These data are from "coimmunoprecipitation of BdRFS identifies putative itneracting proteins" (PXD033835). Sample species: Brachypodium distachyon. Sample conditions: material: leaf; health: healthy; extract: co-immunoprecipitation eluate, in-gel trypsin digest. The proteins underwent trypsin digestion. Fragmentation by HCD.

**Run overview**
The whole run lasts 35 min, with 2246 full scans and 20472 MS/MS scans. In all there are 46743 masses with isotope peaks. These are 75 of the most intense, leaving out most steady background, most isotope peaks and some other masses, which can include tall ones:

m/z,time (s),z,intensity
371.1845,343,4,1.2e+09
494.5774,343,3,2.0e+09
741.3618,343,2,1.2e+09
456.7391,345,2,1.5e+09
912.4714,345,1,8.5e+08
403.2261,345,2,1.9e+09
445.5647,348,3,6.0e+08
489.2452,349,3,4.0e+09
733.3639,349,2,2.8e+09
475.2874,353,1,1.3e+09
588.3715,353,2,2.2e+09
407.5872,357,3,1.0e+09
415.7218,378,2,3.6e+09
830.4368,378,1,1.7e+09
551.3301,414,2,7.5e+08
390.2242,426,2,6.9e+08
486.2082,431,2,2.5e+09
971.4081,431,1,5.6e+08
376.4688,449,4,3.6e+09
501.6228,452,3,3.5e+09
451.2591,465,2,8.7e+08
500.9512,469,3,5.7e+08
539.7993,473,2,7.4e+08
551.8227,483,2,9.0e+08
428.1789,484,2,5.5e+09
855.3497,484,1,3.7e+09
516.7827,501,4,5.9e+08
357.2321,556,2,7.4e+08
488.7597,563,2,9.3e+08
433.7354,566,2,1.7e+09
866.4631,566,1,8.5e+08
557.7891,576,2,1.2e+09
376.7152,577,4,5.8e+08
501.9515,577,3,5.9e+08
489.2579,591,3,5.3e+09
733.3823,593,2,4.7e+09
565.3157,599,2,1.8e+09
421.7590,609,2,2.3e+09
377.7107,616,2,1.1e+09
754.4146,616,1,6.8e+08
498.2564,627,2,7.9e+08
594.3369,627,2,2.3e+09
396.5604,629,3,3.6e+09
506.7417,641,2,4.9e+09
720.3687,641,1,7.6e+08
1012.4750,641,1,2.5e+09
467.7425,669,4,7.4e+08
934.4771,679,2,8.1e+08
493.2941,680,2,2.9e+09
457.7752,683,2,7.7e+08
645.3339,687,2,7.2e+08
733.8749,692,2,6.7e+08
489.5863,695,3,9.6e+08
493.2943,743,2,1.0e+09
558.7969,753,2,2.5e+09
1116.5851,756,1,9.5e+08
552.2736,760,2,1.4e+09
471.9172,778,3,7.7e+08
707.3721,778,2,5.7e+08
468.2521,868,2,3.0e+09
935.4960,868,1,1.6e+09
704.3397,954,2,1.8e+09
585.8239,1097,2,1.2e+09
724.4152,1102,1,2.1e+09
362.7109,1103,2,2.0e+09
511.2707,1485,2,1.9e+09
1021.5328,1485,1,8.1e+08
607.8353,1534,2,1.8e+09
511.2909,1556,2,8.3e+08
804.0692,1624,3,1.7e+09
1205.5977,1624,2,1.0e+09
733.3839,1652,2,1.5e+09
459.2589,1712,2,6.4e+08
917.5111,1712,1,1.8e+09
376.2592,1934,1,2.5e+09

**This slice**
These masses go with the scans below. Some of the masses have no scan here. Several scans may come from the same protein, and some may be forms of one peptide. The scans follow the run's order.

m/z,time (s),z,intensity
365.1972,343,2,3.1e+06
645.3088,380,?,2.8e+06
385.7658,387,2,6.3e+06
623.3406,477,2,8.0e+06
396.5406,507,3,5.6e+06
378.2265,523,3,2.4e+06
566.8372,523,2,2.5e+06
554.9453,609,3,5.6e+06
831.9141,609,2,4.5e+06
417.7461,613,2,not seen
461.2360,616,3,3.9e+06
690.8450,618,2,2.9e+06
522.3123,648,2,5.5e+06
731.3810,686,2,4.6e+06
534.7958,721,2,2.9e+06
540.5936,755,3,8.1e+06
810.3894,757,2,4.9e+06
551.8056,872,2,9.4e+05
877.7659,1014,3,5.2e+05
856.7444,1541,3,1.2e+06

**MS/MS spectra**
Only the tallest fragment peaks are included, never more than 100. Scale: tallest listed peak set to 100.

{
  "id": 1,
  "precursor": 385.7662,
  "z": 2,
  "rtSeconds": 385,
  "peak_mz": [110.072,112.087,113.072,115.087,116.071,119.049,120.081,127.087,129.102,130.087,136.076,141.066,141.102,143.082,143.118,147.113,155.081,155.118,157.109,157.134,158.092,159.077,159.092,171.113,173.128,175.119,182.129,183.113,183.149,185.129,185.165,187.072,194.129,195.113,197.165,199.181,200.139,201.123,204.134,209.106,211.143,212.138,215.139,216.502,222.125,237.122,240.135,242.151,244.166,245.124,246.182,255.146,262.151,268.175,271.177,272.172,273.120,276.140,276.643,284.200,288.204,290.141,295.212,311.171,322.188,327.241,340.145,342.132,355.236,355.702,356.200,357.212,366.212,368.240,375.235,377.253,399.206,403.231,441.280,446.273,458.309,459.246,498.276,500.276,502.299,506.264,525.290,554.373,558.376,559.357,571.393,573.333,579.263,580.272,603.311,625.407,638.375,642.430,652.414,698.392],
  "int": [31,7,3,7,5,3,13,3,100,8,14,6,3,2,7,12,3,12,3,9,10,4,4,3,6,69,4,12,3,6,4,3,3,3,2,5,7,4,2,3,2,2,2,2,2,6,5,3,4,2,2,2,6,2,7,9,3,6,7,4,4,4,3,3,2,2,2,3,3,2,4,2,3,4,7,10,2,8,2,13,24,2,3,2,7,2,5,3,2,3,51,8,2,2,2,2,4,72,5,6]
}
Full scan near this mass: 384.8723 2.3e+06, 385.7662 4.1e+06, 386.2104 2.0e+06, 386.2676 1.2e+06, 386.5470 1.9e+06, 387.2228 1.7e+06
Peptide candidates:
  KALGLLR (90%)
Marked peaks:
y1 +R: 175.119
y2 +L: 288.204
y4 +GL: 458.309
y5 +L: 571.393
y6 +A: 642.430
b2 +KA: 200.139
y1-H2O: 157.109
y1-NH3: 158.092
y2-NH3: 271.177
y4-NH3: 441.280
y6-NH3: 625.407
b2-H2O: 182.129
b2-NH3: 183.113
b3-H2O: 295.212
precursor-NH3(2+): 377.253
int ALG: 242.151
int LGL: 284.200
int ALGL: 355.236
R-NH3 immonium: 112.087

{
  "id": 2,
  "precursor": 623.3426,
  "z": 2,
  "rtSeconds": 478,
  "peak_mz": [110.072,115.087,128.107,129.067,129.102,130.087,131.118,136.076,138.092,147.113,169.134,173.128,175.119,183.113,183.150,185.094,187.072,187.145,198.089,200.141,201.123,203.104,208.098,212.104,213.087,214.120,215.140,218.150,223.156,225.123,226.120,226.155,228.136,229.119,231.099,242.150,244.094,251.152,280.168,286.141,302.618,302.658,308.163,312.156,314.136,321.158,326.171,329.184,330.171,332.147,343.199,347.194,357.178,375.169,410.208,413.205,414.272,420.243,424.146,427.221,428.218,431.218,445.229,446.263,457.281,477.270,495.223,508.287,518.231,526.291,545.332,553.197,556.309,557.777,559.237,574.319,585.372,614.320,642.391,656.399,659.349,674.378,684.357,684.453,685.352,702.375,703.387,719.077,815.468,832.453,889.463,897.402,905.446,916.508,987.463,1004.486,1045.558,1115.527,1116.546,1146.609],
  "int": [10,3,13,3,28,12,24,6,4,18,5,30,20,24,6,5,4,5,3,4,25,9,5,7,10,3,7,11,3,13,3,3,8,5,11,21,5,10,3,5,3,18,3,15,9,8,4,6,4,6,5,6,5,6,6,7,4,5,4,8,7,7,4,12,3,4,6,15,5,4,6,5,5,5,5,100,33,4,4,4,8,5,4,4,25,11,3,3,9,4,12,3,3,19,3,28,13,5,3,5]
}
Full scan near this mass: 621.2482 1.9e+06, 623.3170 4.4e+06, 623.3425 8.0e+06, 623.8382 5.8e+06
Peptide candidates:
  VTETLQPGSSVK (99%)
Marked peaks:
y1 +K: 147.113
y4 +SSV: 420.243
y5 +G: 477.270
y6 +P: 574.319
y7 +Q: 702.375
y8 +L: 815.468
y9 +T: 916.508
y10 +E: 1045.558
y11 +T: 1146.609
b2 +VT: 201.123
b3 +E: 330.171
b4 +T: 431.218
y1-H2O: 129.102
y1-NH3: 130.087
y6-H2O: 556.309
y7-H2O: 684.357
y7-NH3: 685.352
b2-H2O: 183.113
b3-H2O: 312.156
b4-H2O: 413.205
b5-H2O: 526.291
a2: 173.128
int TET-H2O: 314.136
int TET: 332.147
int TLQ: 343.199
int PGSSV: 428.218
int TETL: 445.229

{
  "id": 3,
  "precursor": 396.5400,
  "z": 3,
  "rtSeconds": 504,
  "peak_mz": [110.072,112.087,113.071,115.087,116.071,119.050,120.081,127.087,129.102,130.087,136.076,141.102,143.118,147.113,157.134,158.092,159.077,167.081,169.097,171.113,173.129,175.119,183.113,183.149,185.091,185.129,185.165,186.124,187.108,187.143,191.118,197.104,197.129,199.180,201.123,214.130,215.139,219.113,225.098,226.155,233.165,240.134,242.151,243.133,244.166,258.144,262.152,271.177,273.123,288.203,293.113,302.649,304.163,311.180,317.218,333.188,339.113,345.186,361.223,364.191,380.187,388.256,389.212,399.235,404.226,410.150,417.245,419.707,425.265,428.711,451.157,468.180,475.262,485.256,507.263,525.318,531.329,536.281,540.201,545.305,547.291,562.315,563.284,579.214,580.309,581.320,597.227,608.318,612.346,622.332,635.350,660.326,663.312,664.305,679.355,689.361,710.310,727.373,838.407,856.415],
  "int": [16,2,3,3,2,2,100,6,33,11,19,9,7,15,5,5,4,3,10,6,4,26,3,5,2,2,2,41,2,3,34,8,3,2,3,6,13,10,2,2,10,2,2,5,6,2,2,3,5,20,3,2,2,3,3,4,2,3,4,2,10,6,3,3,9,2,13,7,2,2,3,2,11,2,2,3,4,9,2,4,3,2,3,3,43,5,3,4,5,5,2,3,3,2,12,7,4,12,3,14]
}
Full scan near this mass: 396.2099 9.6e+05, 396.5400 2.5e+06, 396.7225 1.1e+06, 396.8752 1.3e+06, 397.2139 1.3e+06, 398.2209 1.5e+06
Peptide candidates:
  AFIEDSHAGIK (99%)
Marked peaks:
y1 +K: 147.113
y3 +GI: 317.218
y4 +A: 388.256
y5 +H: 525.318
y6 +S: 612.346
y7 +D: 727.373
y7(2+): 364.191
y8 +E: 856.415
y8(2+): 428.711
y9(2+) +I: 485.256
b2 +AF: 219.113
y1-H2O: 129.102
y1-NH3: 130.087
y8-H2O: 838.407
y8-H2O(2+): 419.707
a2: 191.118
int AGI: 242.151
H immonium: 110.072
F immonium: 120.081

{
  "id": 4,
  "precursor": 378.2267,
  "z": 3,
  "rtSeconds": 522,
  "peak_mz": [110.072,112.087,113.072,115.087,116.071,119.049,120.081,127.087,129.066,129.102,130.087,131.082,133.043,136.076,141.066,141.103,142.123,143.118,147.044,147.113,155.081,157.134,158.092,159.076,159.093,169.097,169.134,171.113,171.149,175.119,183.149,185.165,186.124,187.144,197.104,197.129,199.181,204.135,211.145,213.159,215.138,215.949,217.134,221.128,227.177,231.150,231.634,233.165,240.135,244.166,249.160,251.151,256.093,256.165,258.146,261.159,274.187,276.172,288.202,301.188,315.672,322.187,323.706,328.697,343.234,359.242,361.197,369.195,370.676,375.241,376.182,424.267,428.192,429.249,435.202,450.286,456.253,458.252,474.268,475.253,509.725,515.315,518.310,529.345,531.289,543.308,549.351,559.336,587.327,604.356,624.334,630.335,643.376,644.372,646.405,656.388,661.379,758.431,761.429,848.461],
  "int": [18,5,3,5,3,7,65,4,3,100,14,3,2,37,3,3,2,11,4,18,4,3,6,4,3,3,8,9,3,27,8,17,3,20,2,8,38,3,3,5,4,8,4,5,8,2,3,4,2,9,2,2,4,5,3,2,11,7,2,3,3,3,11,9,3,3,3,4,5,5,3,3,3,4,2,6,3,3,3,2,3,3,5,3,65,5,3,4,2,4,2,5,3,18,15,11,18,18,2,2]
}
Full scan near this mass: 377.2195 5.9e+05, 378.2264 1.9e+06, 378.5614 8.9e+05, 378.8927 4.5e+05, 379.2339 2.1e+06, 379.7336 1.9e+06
Peptide candidates:
  FKVPGFRPGK (99%)
Marked peaks:
y1 +K: 147.113
y2 +G: 204.135
y3 +P: 301.188
y5 +FR: 604.356
y6 +G: 661.379
y7 +P: 758.431
y8(2+) +V: 429.249
b2 +FK: 276.172
b3 +V: 375.241
y1-H2O: 129.102
y1-NH3: 130.087
y2-H2O: 186.124
y5-NH3: 587.327
R-NH3 immonium: 112.087
F immonium: 120.081

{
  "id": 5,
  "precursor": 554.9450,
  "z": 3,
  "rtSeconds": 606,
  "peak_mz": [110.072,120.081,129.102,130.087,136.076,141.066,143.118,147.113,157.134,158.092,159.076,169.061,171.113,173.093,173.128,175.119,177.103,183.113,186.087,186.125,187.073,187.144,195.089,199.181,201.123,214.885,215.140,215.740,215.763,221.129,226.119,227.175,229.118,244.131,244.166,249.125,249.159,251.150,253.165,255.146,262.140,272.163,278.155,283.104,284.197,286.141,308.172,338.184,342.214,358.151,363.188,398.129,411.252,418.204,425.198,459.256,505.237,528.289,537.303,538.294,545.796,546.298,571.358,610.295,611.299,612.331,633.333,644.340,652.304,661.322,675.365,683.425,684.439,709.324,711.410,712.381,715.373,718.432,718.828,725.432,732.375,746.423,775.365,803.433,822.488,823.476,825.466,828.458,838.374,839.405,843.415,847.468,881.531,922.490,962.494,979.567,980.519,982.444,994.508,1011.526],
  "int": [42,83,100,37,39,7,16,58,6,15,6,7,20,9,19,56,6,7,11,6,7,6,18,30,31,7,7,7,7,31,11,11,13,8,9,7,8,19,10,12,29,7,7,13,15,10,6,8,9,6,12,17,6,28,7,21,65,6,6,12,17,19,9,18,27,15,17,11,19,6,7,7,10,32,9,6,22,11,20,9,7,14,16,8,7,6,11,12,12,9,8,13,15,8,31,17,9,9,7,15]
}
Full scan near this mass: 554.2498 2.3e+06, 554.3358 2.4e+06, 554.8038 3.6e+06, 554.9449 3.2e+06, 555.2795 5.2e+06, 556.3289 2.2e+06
Peptide candidates:
  ILDRNVNEGFSGGER (99%)
Marked peaks:
y1 +R: 175.119
y4 +GGE: 418.204
y5 +S: 505.237
y6 +F: 652.304
y7 +G: 709.324
y8 +E: 838.374
y12(2+): 661.322
y13(2+) +D: 718.828
y14(2+) +L: 775.365
b2 +IL: 227.175
b6: 711.410
b7 +N: 825.466
b9 +EG: 1011.526
y1-NH3: 158.092
b9-NH3: 994.508
a2: 199.181
F immonium: 120.081

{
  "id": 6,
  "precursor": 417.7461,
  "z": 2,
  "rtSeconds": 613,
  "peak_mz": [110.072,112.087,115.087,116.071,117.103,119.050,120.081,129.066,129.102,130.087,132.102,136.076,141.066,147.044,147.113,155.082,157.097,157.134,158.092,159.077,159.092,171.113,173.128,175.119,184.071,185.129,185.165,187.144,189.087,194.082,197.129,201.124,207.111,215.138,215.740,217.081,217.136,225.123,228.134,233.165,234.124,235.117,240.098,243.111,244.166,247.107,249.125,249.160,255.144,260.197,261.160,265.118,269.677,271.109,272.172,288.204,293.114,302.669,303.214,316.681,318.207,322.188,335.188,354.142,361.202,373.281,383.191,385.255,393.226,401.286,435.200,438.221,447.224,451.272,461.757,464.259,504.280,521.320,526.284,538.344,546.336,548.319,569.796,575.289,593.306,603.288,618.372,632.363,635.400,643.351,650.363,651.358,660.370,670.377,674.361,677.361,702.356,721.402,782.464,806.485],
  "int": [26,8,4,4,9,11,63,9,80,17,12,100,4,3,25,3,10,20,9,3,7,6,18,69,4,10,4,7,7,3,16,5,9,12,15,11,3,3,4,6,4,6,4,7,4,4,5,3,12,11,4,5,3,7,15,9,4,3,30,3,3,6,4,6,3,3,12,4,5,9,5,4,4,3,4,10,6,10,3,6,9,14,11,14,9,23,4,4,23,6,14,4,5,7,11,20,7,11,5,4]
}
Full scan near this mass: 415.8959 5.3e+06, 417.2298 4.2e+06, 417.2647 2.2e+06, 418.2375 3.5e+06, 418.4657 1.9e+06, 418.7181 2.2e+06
Peptide candidates:
  LAEAFKR (55%)
  ALEAFKR (35%)
Different peptides fit this precursor.
Marked peaks for the leading candidate:
y1 +R: 175.119
y2 +K: 303.214
y4 +AF: 521.320
y4(2+): 261.160
y5 +E: 650.363
y6 +A: 721.402
y6(2+): 361.202
b2 +LA: 185.129
b6: 660.370
y1-NH3: 158.092
y5-H2O(2+): 316.681
b6-NH3: 643.351
a2: 157.134
R-NH3 immonium: 112.087
F immonium: 120.081

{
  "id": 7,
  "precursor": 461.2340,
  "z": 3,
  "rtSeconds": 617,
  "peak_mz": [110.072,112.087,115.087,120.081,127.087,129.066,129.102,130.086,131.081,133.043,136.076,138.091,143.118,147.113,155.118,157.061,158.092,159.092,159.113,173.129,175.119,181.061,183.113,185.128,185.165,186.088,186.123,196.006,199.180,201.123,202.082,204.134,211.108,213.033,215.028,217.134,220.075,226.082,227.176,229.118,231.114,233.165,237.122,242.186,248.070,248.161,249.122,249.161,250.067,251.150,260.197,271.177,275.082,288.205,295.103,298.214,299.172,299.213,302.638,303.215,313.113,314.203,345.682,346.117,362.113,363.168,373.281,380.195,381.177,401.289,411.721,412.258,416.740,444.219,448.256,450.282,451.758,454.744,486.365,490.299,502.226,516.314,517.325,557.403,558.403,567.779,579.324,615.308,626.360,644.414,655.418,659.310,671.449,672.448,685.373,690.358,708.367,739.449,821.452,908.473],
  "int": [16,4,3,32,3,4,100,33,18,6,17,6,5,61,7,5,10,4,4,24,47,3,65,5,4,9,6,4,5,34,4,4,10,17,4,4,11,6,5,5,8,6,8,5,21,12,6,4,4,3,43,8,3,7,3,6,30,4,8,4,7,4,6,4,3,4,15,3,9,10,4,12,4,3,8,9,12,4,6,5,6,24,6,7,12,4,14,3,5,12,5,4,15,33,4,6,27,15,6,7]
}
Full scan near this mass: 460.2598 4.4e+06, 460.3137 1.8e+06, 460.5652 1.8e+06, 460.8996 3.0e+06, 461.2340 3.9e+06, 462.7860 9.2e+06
Peptide candidates:
  EVENSIEEFKR via the M+2 peak (98%)
Marked peaks:
y1 +R: 175.119
y2 +K: 303.215
y3 +F: 450.282
y4 +E: 579.324
y5 +E: 708.367
y6 +I: 821.452
y7(2+) +S: 454.744
b2 +EV: 229.118
y1-NH3: 158.092
y3-NH3(2+): 217.134
y5-H2O: 690.358
y5-H2O(2+): 345.682
y9-NH3(2+): 567.779
b2-H2O: 211.108
a2: 201.123
R-NH3 immonium: 112.087
F immonium: 120.081

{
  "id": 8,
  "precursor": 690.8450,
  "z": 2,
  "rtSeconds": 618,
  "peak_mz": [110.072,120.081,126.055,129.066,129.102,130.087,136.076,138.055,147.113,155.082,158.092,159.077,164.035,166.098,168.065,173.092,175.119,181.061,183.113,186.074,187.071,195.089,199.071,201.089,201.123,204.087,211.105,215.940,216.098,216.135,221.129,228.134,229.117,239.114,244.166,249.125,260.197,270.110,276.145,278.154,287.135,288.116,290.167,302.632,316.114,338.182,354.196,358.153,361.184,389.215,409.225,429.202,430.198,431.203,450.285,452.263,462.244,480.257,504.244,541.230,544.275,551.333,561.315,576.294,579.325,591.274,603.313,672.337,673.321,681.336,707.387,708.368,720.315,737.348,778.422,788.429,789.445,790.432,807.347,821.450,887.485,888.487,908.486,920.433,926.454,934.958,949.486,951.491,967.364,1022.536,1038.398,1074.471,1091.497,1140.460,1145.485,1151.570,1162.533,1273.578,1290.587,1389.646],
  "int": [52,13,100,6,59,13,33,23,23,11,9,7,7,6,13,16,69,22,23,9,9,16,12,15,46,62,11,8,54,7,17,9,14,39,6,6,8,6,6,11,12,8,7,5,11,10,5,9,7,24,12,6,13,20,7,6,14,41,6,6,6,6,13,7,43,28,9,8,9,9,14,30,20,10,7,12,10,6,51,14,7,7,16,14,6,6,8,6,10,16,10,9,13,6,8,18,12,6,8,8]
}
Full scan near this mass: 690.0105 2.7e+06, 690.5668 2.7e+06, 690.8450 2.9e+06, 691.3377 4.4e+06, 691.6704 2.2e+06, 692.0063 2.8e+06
Peptide candidates:
  EVENSIEEFKR via the M+1 peak (99%)
Marked peaks:
y1 +R: 175.119
y3 +FK: 450.285
y4 +E: 579.325
y5 +E: 708.368
y6 +I: 821.450
y7 +S: 908.486
y8 +N: 1022.536
y9 +E: 1151.570
y9(2+): 576.294
b2 +EV: 229.117
y1-NH3: 158.092
y4-H2O: 561.315
b2-H2O: 211.105
b5-H2O: 541.230
a2: 201.123
precursor-H2O(2+): 681.336
F immonium: 120.081

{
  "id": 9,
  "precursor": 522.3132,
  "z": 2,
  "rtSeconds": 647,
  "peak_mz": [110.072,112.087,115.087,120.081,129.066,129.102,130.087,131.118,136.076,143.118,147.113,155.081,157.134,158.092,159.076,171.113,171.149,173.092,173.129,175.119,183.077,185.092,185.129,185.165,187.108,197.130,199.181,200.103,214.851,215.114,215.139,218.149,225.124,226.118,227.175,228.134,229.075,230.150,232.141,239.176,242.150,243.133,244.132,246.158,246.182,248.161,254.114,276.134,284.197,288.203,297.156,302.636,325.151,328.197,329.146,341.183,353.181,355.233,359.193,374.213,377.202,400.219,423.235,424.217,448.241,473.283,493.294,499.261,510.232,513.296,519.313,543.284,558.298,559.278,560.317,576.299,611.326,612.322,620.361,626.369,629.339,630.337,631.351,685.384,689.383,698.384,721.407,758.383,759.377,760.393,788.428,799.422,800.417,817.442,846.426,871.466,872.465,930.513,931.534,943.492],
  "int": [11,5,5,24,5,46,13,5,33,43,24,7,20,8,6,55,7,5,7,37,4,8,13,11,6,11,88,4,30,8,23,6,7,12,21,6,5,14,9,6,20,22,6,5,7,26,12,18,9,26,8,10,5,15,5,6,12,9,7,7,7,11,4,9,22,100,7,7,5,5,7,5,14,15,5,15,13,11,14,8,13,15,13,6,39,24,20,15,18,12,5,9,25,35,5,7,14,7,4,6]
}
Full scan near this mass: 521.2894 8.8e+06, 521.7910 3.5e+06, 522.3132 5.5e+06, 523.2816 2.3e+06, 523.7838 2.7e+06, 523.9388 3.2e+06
Peptide candidates:
  LLQLQAETK (90%)
Marked peaks:
y1 +K: 147.113
y2 +T: 248.161
y3 +E: 377.202
y4 +A: 448.241
y5 +Q: 576.299
y6 +L: 689.383
y7 +Q: 817.442
b2 +LL: 227.175
b3 +Q: 355.233
y1-H2O: 129.102
y1-NH3: 130.087
y2-H2O: 230.150
y3-H2O: 359.193
y5-NH3: 559.278
y7-NH3: 800.417
y7-H2O(2+): 400.219
a2: 199.181
int QAE: 329.146

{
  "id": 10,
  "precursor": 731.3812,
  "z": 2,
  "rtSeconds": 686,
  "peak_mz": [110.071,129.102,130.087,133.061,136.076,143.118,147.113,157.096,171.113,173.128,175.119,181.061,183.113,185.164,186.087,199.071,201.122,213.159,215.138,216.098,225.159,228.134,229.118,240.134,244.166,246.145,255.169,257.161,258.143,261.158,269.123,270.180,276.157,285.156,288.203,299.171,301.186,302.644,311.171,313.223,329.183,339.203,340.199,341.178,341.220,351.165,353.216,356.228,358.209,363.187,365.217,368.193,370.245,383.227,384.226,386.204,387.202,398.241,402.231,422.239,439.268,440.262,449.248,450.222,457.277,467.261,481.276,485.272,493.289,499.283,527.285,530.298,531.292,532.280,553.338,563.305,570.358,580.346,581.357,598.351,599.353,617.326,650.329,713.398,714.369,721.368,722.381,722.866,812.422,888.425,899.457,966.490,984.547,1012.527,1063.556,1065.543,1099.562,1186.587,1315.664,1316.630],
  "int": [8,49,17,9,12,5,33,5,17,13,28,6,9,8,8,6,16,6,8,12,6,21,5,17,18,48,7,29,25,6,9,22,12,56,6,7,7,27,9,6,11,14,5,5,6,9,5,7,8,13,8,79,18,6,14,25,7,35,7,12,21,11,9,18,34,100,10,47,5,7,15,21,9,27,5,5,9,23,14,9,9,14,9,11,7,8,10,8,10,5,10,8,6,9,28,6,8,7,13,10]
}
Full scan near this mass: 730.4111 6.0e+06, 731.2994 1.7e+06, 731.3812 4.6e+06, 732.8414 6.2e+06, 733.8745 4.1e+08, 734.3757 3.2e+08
Peptide candidates:
  LDRDQLASLSSEK (99%)
Marked peaks:
y1 +K: 147.113
y2 +E: 276.157
y3 +S: 363.187
y4 +S: 450.222
y5 +L: 563.305
y6 +S: 650.329
y7 +A: 721.368
y11(2+): 617.326
b2 +LD: 229.118
b7: 812.422
b8 +S: 899.457
b9 +L: 1012.527
b10 +S: 1099.562
b11 +S: 1186.587
b12 +E: 1315.664
y1-H2O: 129.102
y1-NH3: 130.087
y2-H2O: 258.143
b3-NH3: 368.193
a2: 201.122
a9: 984.547
precursor-H2O(2+): 722.381
precursor-NH3(2+): 722.866

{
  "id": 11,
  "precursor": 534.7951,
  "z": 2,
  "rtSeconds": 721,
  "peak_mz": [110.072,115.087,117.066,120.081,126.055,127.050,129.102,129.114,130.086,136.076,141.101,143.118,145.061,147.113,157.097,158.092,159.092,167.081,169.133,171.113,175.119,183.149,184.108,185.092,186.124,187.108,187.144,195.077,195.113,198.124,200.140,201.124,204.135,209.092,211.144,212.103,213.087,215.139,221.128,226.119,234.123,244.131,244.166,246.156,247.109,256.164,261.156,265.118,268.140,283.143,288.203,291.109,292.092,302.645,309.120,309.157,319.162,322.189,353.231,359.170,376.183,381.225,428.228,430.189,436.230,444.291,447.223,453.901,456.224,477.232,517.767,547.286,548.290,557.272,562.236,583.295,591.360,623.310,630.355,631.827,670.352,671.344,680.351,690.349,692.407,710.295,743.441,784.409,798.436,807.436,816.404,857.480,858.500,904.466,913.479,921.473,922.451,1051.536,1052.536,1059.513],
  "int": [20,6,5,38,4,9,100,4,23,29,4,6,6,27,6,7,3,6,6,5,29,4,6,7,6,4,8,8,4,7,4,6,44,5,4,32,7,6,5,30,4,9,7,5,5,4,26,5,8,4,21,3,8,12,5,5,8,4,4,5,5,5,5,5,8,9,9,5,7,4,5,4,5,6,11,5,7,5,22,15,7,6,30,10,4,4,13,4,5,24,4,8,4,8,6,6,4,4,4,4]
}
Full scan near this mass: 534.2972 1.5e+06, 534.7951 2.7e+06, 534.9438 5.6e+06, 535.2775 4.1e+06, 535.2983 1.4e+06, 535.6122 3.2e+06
Peptide candidates:
  NPNLGEVVAR (90%)
Marked peaks:
y1 +R: 175.119
y2 +A: 246.156
y4 +VV: 444.291
y6 +GE: 630.355
y7 +L: 743.441
y8 +N: 857.480
b2 +NP: 212.103
y1-NH3: 158.092
b2-NH3: 195.077
b3-NH3: 309.120
a2: 184.108
R immonium: 129.114
Probably mixed in: GSVPPNFTLKDQDGK (3+, m/z 534.94): b2 145.061, y1 147.113, y2 204.135, b3 244.131, y3 319.162, y4 447.223, b9 913.479, y9 1051.536

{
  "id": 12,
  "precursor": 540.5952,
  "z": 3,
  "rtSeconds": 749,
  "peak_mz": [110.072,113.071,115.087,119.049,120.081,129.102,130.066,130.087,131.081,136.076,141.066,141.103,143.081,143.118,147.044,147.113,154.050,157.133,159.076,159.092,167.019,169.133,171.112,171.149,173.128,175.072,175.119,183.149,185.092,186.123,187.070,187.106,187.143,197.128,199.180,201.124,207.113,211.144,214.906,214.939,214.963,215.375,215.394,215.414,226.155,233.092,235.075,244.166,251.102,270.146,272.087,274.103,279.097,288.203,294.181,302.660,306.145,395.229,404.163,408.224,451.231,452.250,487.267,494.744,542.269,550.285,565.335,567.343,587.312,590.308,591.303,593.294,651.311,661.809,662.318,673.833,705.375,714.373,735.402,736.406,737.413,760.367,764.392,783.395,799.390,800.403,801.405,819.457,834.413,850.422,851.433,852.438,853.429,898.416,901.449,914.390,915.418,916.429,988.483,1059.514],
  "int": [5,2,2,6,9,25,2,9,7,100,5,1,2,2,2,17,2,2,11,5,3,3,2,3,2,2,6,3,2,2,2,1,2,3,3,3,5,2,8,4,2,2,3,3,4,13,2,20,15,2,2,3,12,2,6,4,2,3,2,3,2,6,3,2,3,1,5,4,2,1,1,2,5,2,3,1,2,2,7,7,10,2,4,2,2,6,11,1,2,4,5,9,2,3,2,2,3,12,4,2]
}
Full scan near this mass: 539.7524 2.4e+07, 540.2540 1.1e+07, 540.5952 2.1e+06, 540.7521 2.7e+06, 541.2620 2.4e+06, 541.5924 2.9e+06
Peptide candidates:
  TGDSSLASHINEGGFK (99%)
Marked peaks:
y1 +K: 147.113
y2 +F: 294.181
y4 +GG: 408.224
y6 +NE: 651.311
y7 +I: 764.392
y8 +H: 901.449
y8(2+): 451.231
y9 +S: 988.483
y9(2+): 494.744
y10 +A: 1059.514
y13(2+) +SSL: 673.833
b2 +TG: 159.076
b3 +D: 274.103
y1-H2O: 129.102
y1-NH3: 130.087
b2-H2O: 141.066
a2: 131.081
H immonium: 110.072
F immonium: 120.081

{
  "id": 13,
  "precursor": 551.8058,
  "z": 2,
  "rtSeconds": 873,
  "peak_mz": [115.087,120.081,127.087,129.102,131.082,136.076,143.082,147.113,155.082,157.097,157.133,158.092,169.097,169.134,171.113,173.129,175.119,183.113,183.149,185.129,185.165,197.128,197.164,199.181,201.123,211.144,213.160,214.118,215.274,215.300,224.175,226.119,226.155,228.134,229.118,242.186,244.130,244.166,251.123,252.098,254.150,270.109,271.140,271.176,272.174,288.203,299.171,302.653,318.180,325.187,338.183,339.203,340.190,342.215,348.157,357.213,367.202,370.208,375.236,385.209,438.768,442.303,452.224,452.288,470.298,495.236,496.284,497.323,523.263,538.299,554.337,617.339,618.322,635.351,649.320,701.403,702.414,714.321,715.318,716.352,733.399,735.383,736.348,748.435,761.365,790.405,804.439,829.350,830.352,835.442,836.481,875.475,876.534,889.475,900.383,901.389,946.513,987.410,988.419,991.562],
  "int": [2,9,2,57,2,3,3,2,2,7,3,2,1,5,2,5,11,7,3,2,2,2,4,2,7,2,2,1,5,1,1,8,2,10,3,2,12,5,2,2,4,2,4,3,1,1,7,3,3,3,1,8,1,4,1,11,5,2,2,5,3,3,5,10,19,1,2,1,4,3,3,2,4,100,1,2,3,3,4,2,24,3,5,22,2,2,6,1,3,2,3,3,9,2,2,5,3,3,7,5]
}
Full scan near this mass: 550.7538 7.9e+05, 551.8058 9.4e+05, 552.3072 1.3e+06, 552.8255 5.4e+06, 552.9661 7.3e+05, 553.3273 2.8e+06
Peptide candidates:
  GVAAAPLAGYGR (99%)
Marked peaks:
y1 +R: 175.119
y4 +GYG: 452.224
y5 +A: 523.263
y7 +PL: 733.399
y7(2+): 367.202
y8 +A: 804.439
y9 +A: 875.475
y10 +A: 946.513
b2 +GV: 157.097
b3 +A: 228.134
b4 +A: 299.171
b5 +A: 370.208
y1-NH3: 158.092
a2: 129.102
a4: 271.176
a5: 342.215
int AAA: 214.118
int PLAG: 339.203
Y immonium: 136.076
Probably mixed in: ISADFDNYR (2+, m/z 550.75): b2 201.123, y2 338.183, y5 714.321, y6 829.350, y7 900.383, y8 987.410

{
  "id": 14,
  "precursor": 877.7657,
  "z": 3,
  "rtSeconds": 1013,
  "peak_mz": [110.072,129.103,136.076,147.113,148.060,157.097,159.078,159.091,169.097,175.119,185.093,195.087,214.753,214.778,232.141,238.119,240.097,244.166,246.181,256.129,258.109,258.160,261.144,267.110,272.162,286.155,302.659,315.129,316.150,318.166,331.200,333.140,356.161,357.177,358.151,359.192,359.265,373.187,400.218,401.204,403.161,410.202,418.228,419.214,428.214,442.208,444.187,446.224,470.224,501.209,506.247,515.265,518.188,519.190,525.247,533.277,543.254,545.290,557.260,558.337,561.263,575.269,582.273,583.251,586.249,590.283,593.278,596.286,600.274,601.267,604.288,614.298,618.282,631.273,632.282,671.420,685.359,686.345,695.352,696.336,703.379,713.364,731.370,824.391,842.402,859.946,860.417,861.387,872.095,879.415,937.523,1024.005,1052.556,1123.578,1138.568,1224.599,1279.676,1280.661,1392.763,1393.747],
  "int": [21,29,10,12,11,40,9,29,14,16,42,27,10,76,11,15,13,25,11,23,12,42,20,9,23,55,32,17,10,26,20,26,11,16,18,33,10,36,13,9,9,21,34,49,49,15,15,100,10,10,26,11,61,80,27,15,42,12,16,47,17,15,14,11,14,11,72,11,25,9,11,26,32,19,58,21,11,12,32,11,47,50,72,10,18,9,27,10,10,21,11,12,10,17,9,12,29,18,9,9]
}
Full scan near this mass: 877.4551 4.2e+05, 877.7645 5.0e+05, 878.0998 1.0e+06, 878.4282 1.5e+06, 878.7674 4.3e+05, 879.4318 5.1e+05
Peptide candidates:
  SPATNDAQESHTIGVADEHIGAVVGR (90%)
Marked peaks:
y1 +R: 175.119
y2 +G: 232.141
y6: 558.337
y7 +I: 671.420
y9 +EH: 937.523
y10 +D: 1052.556
y11 +A: 1123.578
y13 +GV: 1279.676
y14 +I: 1392.763
b2 +SP: 185.093
b3 +A: 256.129
b4 +T: 357.177
b6 +ND: 586.249
b3-H2O: 238.119
a2: 157.097
precursor-NH3(3+): 872.095
H immonium: 110.072

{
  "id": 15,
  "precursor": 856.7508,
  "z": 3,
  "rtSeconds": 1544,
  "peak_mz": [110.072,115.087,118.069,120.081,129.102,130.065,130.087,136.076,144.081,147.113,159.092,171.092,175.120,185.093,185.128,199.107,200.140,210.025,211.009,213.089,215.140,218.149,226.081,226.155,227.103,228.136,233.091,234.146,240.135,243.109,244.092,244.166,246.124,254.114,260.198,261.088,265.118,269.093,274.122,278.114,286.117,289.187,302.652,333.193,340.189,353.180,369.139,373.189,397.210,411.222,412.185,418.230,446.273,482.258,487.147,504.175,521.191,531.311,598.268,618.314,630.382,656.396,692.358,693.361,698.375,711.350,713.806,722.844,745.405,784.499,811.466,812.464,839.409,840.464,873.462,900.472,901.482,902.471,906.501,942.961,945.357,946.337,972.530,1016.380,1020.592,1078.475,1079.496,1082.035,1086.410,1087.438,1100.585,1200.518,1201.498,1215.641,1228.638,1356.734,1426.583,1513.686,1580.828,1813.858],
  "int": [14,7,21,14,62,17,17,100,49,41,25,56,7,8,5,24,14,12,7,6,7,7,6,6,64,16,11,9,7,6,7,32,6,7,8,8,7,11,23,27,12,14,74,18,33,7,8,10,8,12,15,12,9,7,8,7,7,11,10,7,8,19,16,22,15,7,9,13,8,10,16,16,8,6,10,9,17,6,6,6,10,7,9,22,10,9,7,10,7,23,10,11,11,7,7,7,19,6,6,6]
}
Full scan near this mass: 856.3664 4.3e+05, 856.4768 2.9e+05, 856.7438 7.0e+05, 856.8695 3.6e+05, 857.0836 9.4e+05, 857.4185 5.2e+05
Peptide candidates:
  YNQDYDEGNIKQQVQDVLEAAK (99%)
Marked peaks:
y1 +K: 147.113
y2 +A: 218.149
y3 +A: 289.187
y4 +E: 418.230
y5 +L: 531.311
y6 +V: 630.382
y7 +D: 745.405
y8 +Q: 873.462
y9 +V: 972.530
y10 +Q: 1100.585
y11 +Q: 1228.638
y12 +K: 1356.734
y19(2+): 1082.035
b2 +YN: 278.114
b4 +QD: 521.191
y1-H2O: 129.102
y1-NH3: 130.087
y2-H2O: 200.140
b2-NH3: 261.088
b4-NH3: 504.175
Y immonium: 136.076

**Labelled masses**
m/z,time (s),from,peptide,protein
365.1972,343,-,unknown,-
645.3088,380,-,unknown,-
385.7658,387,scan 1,KALGLLR,peptidylprolyl isomerase (I1GYS7)
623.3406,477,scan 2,VTETLQPGSSVK,peptidylprolyl isomerase (I1GYS7)
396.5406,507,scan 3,AFIEDSHAGIK,K Homology domain-containing protein (I1IE46)
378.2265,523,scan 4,FKVPGFRPGK,peptidylprolyl isomerase (I1GYS7)
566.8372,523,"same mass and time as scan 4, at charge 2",FKVPGFRPGK,peptidylprolyl isomerase (I1GYS7)
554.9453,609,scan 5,ILDRNVNEGFSGGER,ABC transporter domain-containing protein (I1H5U6)
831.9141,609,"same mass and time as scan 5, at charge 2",ILDRNVNEGFSGGER,ABC transporter domain-containing protein (I1H5U6)
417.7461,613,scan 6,LAEAFKR (uncertain),"Beta-hexosaminidase (I1HJE5), if the peptide is right"
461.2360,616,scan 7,EVENSIEEFKR via the M+2 peak,peptidylprolyl isomerase (I1GYS7)
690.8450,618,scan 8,EVENSIEEFKR via the M+1 peak,peptidylprolyl isomerase (I1GYS7)
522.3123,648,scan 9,LLQLQAETK,peptidylprolyl isomerase (I1GYS7)
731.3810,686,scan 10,LDRDQLASLSSEK,peptidylprolyl isomerase (I1GYS7)
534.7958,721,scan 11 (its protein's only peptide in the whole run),NPNLGEVVAR,PDZ domain-containing protein (A0A0Q3E9C1) (rests on one peptide)
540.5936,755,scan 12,TGDSSLASHINEGGFK,ABC transporter domain-containing protein (I1H5U6)
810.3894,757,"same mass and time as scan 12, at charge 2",TGDSSLASHINEGGFK,ABC transporter domain-containing protein (I1H5U6)
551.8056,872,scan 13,GVAAAPLAGYGR,Beta-hexosaminidase (I1HJE5)
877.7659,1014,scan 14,SPATNDAQESHTIGVADEHIGAVVGR,K Homology domain-containing protein (I1IE46)
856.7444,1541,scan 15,YNQDYDEGNIKQQVQDVLEAAK,peptidylprolyl isomerase (I1GYS7)

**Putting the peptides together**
- Scans 1, 2, 4, 7, 8, 9, 10 and 15: 7 peptides of peptidylprolyl isomerase (LOC100843542, I1GYS7). These scans cover residues 76-87, 112-121, 233-239, 414-435 and 477-509 of its 525 residues.
- Scans 3 and 14: 2 peptides of K Homology domain-containing protein (LOC100842554, I1IE46). These scans cover residues 154-164 and 265-290 of its 349 residues.
- Scans 5 and 12: 2 peptides of ABC transporter domain-containing protein (LOC100830659, I1H5U6). These scans cover residues 196-210 and 286-301 of its 307 residues.